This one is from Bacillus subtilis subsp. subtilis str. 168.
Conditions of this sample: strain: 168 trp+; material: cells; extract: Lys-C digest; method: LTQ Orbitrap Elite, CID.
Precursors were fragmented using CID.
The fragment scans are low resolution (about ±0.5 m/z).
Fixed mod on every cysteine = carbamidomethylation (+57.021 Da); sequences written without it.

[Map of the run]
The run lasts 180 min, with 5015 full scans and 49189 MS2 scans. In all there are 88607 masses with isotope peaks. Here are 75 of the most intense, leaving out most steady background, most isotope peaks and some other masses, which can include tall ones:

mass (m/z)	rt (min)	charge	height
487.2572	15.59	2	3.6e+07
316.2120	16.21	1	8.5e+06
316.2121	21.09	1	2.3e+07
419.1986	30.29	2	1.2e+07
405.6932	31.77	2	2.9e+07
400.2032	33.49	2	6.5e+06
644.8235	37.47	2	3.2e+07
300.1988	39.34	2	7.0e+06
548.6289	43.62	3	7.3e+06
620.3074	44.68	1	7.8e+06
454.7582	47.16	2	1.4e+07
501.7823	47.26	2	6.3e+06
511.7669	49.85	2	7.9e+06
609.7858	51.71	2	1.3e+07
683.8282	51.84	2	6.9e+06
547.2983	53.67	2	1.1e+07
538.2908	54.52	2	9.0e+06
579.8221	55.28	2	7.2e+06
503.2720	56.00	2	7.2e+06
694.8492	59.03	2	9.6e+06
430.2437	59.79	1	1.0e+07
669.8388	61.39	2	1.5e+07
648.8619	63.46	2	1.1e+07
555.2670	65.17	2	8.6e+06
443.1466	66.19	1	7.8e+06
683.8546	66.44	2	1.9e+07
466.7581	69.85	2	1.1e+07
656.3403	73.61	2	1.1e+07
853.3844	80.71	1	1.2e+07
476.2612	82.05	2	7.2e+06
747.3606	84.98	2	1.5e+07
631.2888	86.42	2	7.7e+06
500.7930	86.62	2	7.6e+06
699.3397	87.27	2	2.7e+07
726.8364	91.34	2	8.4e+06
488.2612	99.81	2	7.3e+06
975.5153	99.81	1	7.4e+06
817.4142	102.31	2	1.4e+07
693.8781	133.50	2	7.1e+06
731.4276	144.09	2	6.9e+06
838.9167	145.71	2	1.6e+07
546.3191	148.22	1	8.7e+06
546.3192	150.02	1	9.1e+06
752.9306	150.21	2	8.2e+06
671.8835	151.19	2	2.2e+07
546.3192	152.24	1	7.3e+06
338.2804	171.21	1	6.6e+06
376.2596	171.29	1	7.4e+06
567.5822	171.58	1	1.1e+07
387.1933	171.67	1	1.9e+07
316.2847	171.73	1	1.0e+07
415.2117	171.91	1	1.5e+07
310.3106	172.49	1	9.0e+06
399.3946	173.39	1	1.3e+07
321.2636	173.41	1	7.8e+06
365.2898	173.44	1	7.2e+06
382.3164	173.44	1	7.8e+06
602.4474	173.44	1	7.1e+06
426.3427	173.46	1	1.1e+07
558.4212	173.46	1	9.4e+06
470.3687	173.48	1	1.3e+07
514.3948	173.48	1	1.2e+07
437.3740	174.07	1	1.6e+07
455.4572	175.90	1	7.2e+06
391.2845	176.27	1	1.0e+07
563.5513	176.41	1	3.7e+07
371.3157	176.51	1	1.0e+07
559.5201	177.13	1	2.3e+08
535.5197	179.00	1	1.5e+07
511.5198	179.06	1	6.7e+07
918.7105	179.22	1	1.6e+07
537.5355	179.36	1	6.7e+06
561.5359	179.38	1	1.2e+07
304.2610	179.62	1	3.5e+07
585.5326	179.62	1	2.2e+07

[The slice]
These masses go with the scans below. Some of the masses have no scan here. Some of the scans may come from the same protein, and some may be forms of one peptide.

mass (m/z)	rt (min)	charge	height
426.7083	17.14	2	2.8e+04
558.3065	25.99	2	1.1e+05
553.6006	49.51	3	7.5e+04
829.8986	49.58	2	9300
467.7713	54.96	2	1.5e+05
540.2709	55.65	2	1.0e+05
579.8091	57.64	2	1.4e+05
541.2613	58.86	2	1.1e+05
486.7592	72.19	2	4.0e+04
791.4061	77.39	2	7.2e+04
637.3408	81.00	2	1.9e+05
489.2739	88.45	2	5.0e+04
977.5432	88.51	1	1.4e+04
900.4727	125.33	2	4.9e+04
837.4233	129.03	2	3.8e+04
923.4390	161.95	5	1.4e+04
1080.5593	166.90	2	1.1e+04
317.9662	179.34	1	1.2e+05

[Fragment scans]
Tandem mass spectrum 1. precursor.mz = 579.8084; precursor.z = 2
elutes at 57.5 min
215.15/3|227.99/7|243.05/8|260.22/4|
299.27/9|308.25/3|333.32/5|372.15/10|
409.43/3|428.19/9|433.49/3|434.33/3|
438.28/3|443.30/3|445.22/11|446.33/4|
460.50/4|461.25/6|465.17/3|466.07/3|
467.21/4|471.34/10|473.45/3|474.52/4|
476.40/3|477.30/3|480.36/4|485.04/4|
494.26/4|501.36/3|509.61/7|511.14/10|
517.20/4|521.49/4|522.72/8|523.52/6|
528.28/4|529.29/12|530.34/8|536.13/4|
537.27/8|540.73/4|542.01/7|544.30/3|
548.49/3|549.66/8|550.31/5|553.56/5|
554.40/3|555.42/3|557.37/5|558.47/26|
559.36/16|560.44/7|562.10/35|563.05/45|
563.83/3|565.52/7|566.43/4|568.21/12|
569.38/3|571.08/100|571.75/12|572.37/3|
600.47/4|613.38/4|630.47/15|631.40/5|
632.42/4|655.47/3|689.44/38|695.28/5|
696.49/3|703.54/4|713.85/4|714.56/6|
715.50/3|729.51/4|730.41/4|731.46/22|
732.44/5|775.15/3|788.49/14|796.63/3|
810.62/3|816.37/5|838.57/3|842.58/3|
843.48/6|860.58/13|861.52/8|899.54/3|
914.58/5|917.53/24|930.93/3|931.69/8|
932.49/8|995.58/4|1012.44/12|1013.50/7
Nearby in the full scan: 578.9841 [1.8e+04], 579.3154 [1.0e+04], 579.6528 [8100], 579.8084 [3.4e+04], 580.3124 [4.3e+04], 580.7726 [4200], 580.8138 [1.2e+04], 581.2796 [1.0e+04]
Rank 1: (+43.01)-AIAETANGQIK (confidence 0.85)
Fragment ions:
mz,ion
260.22,y2
445.22,y4
630.47,y6
731.46,y7
860.58,y8
931.69,y9
522.72,y10(2+)
299.27,b3
428.19,b4
529.29,b5
600.47,b6
899.54,b9
1012.44,b10
995.58,b10-NH3
571.08,prec-H2O(2+)
446.33,y4 isotope
631.40,y6 isotope
732.44,y7 isotope
861.52,y8 isotope
1013.50,b10 isotope

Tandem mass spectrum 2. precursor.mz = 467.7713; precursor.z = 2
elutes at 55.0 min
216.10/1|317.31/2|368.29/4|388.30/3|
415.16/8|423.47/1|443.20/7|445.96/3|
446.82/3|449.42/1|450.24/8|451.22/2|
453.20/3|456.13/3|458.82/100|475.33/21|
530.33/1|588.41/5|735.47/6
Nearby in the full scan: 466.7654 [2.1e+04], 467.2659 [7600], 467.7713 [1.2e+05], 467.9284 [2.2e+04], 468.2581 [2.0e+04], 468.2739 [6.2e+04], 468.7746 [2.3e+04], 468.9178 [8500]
Rank 1: QAFISAGLK (confidence 0.99)
Fragment ions:
mz,ion
317.31,y3
388.30,y4
475.33,y5
588.41,y6
735.47,y7
368.29,y7(2+)
443.20,b4-NH3
530.33,b5-NH3
458.82,prec-H2O(2+)

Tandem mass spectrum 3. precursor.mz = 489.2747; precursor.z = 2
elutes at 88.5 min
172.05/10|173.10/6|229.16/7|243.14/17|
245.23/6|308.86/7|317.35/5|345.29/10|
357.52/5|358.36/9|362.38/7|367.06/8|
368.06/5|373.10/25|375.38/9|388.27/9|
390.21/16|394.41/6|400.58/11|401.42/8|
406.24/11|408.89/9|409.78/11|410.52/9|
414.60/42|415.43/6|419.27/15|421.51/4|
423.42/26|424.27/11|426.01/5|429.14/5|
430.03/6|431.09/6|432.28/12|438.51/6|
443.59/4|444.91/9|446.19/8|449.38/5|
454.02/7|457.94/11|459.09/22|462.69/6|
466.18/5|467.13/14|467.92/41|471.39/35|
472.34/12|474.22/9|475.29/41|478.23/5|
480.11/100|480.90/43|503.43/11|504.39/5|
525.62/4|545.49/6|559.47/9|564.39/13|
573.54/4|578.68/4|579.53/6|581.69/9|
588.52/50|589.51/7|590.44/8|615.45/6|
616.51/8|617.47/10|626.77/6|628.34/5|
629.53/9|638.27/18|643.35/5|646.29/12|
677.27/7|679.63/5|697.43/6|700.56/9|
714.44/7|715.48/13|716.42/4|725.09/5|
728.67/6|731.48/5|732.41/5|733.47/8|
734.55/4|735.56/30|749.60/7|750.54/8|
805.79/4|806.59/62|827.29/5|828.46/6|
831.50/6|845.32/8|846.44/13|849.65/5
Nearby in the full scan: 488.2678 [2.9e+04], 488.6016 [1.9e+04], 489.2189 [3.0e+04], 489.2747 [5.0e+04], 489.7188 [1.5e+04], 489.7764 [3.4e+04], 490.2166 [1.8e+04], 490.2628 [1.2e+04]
Against scan 2, the neutral mass is about 43.01 Da heavier. Recurring here: that scan's y3, y4, y5, y6 and y7.
Rank 1: (+43.01)-QAFISAGLK (confidence 0.90)
Fragment ions:
mz,ion
317.35,y3
388.27,y4
475.29,y5
588.52,y6
735.56,y7
806.59,y8
172.05,b1
243.14,b2
390.21,b3
503.43,b4
590.44,b5
831.50,b8
643.35,b6-H2O
700.56,b7-H2O
362.38,a3
480.11,prec-H2O(2+)
504.39,b4 isotope
589.51,y6 isotope

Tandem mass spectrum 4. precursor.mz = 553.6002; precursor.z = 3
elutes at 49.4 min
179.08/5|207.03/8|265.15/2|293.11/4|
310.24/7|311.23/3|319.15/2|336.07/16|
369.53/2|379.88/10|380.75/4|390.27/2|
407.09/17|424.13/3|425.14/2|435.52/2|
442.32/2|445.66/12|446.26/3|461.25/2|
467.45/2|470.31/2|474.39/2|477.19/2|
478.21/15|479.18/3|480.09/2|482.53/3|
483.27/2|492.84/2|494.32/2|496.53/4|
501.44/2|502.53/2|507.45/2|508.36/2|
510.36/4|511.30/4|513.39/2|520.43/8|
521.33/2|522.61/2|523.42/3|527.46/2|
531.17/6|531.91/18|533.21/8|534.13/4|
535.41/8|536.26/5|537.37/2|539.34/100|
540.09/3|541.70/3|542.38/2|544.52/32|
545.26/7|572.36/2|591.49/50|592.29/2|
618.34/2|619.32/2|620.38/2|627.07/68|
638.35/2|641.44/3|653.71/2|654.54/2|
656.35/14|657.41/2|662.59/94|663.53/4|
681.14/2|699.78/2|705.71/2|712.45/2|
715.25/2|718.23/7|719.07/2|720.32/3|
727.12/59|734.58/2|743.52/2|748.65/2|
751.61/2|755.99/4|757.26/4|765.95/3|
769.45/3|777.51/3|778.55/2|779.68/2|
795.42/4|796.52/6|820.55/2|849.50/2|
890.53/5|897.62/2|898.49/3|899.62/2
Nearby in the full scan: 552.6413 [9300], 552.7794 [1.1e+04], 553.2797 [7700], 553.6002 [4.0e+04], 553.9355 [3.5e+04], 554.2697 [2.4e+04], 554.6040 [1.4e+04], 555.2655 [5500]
Rank 1: (+43.01)-YEAAAANRIGEAHDK (confidence 0.85)
Fragment ions:
mz,ion
470.31,y4
656.35,y6
769.45,y7
591.49,y11(2+)
627.07,y12(2+)
662.59,y13(2+)
727.12,y14(2+)
207.03,b1
336.07,b2
407.09,b3
478.21,b4
445.66,b8(2+)
179.08,a1
479.18,b4 isotope
657.41,y6 isotope

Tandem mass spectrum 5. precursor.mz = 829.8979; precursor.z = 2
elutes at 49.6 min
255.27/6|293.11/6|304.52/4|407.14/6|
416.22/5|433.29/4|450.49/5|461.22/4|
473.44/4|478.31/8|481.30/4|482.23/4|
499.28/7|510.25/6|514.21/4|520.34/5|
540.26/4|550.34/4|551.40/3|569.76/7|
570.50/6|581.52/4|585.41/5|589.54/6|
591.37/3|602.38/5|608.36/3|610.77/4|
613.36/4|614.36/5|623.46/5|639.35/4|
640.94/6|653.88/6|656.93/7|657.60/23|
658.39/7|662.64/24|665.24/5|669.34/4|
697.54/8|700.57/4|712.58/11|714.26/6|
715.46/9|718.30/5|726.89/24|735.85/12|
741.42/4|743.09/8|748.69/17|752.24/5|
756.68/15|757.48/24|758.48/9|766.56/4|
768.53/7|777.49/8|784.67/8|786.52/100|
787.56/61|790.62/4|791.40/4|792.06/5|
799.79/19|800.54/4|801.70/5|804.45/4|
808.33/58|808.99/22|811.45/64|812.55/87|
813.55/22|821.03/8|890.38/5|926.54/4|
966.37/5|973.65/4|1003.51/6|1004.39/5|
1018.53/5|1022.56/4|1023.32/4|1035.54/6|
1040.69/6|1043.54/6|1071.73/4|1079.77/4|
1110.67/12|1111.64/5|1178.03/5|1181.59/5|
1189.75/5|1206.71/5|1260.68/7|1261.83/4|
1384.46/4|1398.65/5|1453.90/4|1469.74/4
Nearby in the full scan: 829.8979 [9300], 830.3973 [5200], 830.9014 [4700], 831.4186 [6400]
Rank 1: (+43.01)-YEAAAANRIGEAHDK (confidence 0.35)
Fragment ions:
mz,ion
1110.67,y10
1181.59,y11
662.64,y13(2+)
726.89,y14(2+)
407.14,b3
478.31,b4
890.38,b8
1003.51,b9
1260.68,b12
639.35,y6-NH3
1022.56,y9-NH3
602.38,b6-H2O
1043.54,b10-NH3
1004.39,b9 isotope
1111.64,y10 isotope
1261.83,b12 isotope

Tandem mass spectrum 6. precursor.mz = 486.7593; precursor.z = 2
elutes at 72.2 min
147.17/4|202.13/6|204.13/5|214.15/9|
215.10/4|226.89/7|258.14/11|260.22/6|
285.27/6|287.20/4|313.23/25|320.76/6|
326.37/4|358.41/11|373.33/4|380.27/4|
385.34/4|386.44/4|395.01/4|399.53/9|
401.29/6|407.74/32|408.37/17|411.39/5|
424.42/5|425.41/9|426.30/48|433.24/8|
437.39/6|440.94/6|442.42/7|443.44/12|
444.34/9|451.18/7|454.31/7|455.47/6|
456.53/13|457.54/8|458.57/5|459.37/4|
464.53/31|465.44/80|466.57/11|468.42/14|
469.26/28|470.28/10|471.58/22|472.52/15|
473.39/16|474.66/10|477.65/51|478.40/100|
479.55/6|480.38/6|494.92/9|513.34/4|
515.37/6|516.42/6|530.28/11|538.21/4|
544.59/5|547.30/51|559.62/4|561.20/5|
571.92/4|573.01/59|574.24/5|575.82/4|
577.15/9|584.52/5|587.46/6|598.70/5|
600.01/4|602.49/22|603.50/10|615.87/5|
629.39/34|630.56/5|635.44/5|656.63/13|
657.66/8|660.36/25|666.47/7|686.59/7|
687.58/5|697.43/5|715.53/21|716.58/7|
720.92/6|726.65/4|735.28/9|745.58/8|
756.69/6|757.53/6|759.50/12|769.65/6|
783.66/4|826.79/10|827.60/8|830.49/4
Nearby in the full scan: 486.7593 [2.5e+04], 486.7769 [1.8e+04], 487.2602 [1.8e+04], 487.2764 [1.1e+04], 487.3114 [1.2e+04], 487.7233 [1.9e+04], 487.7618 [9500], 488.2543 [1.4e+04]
Rank 1: (+43.01)-VAVLGGDGNK (confidence 0.80)
Fragment ions:
mz,ion
147.17,y1
433.24,y4
547.30,y6
660.36,y7
759.50,y8
830.49,y9
214.15,b2
313.23,b3
426.30,b4
530.28,y6-NH3
408.37,b4-H2O
285.27,a3
477.65,prec-H2O(2+)

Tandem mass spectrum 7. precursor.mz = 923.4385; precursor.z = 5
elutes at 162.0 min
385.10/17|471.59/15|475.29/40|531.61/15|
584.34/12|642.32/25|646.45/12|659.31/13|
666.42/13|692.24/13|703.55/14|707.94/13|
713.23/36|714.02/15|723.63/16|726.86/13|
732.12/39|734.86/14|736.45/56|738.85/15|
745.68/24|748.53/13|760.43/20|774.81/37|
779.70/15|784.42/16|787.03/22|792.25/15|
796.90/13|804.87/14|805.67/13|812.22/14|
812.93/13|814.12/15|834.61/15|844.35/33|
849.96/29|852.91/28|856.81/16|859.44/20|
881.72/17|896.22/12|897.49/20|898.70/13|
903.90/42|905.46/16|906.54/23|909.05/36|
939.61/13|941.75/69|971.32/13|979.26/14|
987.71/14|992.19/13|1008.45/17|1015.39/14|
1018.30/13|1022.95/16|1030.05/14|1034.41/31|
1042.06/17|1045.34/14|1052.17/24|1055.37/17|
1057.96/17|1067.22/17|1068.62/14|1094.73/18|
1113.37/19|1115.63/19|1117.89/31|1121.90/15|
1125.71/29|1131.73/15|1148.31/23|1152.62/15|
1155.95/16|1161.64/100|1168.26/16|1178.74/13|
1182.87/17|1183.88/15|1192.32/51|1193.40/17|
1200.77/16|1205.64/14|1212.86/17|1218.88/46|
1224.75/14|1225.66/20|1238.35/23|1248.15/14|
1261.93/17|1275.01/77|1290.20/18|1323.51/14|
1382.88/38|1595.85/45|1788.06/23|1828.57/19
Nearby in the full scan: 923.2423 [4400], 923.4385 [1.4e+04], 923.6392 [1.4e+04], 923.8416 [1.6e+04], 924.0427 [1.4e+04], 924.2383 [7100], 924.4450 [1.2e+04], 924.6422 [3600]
Rank 1: unassigned

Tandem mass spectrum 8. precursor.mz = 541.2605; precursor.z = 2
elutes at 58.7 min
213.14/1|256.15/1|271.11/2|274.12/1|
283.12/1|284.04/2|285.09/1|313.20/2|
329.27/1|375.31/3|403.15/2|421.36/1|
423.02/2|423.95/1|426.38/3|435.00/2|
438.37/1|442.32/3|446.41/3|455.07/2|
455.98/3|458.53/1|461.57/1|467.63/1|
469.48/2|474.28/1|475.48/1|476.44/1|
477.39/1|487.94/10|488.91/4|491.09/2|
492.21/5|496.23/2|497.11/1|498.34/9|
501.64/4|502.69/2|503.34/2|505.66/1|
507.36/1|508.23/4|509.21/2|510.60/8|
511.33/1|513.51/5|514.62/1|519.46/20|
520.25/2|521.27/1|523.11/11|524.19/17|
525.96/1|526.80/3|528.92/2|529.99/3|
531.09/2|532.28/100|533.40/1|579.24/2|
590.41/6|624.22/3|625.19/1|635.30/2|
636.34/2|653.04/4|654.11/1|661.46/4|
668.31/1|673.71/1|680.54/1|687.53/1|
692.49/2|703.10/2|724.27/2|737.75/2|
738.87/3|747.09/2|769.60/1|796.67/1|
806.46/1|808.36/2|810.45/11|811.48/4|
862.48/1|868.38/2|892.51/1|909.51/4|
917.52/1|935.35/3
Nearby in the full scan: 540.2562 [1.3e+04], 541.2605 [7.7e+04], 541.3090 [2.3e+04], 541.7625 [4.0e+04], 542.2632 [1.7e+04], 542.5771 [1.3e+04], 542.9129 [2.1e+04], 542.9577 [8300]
Rank 1: (+43.01)-ETFASQVEK (confidence 0.85)
Fragment ions:
mz,ion
375.31,y3
590.41,y5
661.46,y6
808.36,y7
909.51,y8
492.21,b4
935.35,b8
532.28,prec-H2O(2+)

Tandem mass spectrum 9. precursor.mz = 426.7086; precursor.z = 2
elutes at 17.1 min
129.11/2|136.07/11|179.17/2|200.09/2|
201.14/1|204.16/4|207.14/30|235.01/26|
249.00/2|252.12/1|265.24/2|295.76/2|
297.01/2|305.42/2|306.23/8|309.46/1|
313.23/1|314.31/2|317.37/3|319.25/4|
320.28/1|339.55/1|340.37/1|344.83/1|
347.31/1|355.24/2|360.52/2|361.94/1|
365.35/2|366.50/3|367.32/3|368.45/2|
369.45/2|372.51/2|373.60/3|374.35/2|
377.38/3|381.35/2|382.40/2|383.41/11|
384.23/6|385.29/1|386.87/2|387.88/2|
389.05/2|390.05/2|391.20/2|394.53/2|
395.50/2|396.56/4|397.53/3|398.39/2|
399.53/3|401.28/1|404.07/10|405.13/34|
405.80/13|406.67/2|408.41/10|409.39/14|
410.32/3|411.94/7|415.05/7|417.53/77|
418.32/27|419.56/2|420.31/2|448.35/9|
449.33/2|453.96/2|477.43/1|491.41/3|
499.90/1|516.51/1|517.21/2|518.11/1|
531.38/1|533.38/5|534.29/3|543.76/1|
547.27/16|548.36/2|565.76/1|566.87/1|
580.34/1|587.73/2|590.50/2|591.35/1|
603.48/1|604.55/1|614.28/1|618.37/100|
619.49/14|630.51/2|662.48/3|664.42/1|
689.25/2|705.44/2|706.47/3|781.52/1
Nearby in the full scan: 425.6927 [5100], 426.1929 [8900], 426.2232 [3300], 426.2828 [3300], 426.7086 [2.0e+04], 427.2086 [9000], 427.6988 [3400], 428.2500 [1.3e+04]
Rank 1: AYAVEGDK (confidence 0.99)
Fragment ions:
mz,ion
319.25,y3
448.35,y4
547.27,y5
618.37,y6
235.01,b2
306.23,b3
405.13,b4
706.47,b7
207.14,a2
417.53,prec-H2O(2+)
136.07,Imm-Y
449.33,y4 isotope
548.36,y5 isotope
619.49,y6 isotope

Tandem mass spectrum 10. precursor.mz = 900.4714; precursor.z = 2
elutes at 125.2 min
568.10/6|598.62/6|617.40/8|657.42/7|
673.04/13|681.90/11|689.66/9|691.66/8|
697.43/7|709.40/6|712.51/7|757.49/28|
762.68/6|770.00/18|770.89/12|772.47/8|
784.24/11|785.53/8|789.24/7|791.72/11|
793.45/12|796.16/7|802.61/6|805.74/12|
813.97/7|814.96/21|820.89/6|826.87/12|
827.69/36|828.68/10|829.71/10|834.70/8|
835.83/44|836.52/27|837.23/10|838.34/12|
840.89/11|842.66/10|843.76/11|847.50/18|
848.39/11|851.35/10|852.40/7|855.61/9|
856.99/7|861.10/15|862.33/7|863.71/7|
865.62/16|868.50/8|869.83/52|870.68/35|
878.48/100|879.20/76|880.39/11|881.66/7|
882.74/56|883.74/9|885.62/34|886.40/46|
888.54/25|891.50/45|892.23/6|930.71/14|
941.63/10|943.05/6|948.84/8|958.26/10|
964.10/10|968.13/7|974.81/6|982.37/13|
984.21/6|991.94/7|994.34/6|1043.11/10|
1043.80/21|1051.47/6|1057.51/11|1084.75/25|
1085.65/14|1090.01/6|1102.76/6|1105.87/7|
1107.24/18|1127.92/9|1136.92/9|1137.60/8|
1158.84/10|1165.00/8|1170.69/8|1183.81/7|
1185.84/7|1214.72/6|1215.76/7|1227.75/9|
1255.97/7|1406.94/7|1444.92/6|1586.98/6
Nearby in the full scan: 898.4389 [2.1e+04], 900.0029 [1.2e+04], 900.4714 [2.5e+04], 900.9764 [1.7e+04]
Rank 1: unknown

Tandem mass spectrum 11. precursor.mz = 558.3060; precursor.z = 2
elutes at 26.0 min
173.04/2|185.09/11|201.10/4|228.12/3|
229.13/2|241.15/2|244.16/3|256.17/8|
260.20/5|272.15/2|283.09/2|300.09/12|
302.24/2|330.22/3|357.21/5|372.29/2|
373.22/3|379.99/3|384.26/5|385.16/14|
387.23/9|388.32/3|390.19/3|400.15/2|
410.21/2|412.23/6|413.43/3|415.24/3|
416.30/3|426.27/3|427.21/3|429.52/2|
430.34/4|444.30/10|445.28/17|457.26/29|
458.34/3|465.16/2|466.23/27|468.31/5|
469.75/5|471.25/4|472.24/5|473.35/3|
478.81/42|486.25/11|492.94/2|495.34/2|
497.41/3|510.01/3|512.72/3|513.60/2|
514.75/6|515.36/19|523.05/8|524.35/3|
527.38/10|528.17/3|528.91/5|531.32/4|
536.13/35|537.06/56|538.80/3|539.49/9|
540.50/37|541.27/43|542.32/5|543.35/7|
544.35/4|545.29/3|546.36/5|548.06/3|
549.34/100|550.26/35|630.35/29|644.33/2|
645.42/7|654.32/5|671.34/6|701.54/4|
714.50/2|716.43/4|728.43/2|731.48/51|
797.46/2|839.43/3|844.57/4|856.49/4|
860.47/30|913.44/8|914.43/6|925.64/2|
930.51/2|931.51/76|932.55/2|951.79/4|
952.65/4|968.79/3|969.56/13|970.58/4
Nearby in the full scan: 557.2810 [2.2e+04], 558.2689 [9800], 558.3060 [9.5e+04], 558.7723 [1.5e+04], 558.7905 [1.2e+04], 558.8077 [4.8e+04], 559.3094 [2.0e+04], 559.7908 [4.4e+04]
Relative to scan 1, the neutral mass is about 43.00 Da lighter. The peaks in common include that scan's y2, y4, y6, y7, y8, y9 and y10(2+). Shifted by that mass: that scan's b3 to 256.17, b4 to 385.16, b5 to 486.25, b9 to 856.49, b10 to 969.56.
Rank 1: AIAETANGQIK (confidence 0.99)
Fragment ions:
mz,ion
260.20,y2
445.28,y4
630.35,y6
731.48,y7
860.47,y8
931.51,y9
466.23,y9(2+)
523.05,y10(2+)
185.09,b2
256.17,b3
385.16,b4
486.25,b5
671.34,b7
728.43,b8
856.49,b9
969.56,b10
913.44,y9-H2O
457.26,y9-H2O(2+)
468.31,b5-H2O
654.32,b7-NH3
839.43,b9-NH3
228.12,a3
549.34,prec-H2O(2+)
932.55,y9 isotope
970.58,b10 isotope

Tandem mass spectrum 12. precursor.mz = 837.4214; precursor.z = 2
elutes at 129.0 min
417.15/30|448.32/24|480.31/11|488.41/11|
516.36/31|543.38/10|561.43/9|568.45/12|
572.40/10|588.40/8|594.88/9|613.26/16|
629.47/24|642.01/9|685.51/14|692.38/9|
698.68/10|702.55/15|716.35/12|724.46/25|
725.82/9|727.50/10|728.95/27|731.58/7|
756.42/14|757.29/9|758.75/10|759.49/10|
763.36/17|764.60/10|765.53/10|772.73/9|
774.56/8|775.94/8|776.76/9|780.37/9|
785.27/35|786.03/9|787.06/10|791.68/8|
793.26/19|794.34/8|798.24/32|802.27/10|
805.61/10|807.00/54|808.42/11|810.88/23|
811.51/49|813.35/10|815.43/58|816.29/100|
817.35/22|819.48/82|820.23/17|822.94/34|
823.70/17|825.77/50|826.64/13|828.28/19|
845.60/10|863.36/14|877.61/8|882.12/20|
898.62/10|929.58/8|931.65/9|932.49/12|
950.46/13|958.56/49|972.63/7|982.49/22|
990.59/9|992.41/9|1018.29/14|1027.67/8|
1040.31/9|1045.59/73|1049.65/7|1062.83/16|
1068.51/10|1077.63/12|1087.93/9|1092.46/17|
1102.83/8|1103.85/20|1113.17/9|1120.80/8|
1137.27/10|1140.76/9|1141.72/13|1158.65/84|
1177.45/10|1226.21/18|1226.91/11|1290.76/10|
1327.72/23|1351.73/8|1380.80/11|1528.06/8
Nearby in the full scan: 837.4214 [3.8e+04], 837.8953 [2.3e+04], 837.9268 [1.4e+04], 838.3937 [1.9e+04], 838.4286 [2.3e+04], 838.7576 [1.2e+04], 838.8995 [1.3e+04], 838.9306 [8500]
Rank 1: (+43.01)-TTNGVLSFSYLTAEK (confidence 0.90)
Fragment ions:
mz,ion
448.32,y4
561.43,y5
724.46,y6
811.51,y7
958.56,y8
1045.59,y9
1158.65,y10
765.53,y14(2+)
417.15,b4
516.36,b5
716.35,b7
950.46,b9
1327.72,b12
543.38,y5-H2O
1027.67,y9-H2O
932.49,b9-H2O
1380.80,b13-H2O
488.41,a5
629.47,b6 or y11(2+)

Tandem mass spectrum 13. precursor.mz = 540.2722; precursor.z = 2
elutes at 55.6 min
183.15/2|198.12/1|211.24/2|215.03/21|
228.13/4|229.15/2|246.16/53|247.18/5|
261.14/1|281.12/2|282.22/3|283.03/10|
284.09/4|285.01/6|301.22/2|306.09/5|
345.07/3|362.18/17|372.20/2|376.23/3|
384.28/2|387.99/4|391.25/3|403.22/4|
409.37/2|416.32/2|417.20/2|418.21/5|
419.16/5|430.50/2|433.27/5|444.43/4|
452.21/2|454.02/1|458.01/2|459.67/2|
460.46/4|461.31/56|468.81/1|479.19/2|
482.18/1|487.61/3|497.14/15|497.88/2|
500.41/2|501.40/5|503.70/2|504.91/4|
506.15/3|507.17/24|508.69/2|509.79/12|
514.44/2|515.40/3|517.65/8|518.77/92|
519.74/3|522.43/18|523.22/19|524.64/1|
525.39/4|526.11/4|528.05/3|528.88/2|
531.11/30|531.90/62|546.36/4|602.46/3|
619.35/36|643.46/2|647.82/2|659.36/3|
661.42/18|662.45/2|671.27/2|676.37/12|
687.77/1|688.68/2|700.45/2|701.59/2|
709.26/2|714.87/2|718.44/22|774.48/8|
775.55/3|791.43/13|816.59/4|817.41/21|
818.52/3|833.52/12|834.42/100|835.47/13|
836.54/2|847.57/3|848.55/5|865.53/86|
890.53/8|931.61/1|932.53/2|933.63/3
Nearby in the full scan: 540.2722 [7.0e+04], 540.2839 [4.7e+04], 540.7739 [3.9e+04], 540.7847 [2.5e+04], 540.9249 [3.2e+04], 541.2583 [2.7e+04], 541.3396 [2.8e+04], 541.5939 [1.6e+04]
Rank 1: (+43.01)-DFIDKGDVK (confidence 0.80)
Fragment ions:
mz,ion
246.16,y2
418.21,y4
546.36,y5
661.42,y6
774.48,y7
461.31,y8(2+)
306.09,b2
834.42,b7
933.63,b8
643.46,y6-H2O
817.41,b7-NH3
391.25,a3
531.11,prec-H2O(2+)
775.55,y7 isotope
818.52,b7-NH3 isotope
835.47,b7 isotope

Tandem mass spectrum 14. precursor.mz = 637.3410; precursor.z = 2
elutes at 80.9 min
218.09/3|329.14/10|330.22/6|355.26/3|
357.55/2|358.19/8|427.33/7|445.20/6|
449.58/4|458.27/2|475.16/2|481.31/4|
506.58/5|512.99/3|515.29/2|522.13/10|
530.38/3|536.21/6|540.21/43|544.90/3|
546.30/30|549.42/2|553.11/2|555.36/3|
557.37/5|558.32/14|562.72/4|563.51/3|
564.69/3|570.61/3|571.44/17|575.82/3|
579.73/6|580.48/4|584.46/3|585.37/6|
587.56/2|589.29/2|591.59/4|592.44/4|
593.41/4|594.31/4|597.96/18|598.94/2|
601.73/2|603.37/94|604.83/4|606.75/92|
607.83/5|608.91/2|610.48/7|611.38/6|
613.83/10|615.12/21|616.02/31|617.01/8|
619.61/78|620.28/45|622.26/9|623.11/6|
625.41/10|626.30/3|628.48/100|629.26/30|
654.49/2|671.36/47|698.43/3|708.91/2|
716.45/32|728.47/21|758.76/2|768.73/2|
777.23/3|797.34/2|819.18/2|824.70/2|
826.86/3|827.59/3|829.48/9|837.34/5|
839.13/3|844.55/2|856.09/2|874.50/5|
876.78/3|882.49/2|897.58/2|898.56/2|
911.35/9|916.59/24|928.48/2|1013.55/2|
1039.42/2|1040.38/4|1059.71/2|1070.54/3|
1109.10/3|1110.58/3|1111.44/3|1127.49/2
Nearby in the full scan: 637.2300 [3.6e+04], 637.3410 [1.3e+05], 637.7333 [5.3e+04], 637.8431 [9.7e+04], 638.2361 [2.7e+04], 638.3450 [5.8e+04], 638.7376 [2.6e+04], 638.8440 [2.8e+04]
Rank 1: no reliable match

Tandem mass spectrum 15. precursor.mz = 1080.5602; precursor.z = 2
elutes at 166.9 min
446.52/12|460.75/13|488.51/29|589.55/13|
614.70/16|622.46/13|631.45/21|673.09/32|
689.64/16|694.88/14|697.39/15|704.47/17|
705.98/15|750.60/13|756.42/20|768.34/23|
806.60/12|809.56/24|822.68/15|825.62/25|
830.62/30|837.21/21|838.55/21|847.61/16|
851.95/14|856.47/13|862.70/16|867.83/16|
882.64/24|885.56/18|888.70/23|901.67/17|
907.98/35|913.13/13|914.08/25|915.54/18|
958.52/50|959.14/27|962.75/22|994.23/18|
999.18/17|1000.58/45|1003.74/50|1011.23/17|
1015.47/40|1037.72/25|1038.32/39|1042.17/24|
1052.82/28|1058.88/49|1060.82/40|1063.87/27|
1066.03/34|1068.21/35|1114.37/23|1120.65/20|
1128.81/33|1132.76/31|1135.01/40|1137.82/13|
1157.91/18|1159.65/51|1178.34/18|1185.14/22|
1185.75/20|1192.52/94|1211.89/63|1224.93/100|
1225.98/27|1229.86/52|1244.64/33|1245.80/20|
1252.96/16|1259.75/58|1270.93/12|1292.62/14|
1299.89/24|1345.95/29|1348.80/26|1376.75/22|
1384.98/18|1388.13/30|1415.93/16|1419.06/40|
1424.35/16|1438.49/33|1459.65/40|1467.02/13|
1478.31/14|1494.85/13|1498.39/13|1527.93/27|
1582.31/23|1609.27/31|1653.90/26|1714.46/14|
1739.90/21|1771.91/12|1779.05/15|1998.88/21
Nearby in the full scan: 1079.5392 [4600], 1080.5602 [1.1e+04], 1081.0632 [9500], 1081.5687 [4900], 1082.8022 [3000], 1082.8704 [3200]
Rank 1: (+43.01)-NVMVTLDVLESVIDEAIEK (confidence 0.35)
Fragment ions:
mz,ion
589.55,y5
704.47,y6
1003.74,y9
1132.76,y10
673.09,y12(2+)
1459.65,y13
915.54,b8
1244.64,b11
1771.91,b16

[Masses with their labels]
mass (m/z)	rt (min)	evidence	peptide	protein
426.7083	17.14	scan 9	AYAVEGDK	yqfO
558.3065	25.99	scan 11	AIAETANGQIK	yvlB
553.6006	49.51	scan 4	(+43.01)-YEAAAANRIGEAHDK	lysA
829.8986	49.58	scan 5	(+43.01)-YEAAAANRIGEAHDK (only a guess)	lysA, if the peptide is right
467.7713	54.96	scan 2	QAFISAGLK	lysA
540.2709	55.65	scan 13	(+43.01)-DFIDKGDVK (uncertain)	bdbD, if the peptide is right
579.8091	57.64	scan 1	(+43.01)-AIAETANGQIK	yvlB
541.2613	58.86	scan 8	(+43.01)-ETFASQVEK	bdbD
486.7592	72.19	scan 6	(+43.01)-VAVLGGDGNK (uncertain)	yqfO, if the peptide is right
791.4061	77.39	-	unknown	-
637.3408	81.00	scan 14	unknown	-
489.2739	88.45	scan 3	(+43.01)-QAFISAGLK	lysA
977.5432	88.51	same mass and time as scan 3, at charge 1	(+43.01)-QAFISAGLK	lysA
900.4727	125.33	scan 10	unknown	-
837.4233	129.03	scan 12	(+43.01)-TTNGVLSFSYLTAEK	yvlB
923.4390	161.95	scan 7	unknown	-
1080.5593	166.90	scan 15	(+43.01)-NVMVTLDVLESVIDEAIEK (only a guess)	yqfO, if the peptide is right
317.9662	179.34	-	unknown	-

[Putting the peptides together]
- Scans 1, 11 and 12: 2 peptides of Uncharacterized protein YvlB (yvlB, O34628). These scans cover residues 211-236 of its 365 residues.
- Scans 2, 3 and 4: 2 peptides of Diaminopimelate decarboxylase (lysA, P23630). These scans cover residues 50-58 and 338-352 of its 439 residues. Scan 5 may belong here too.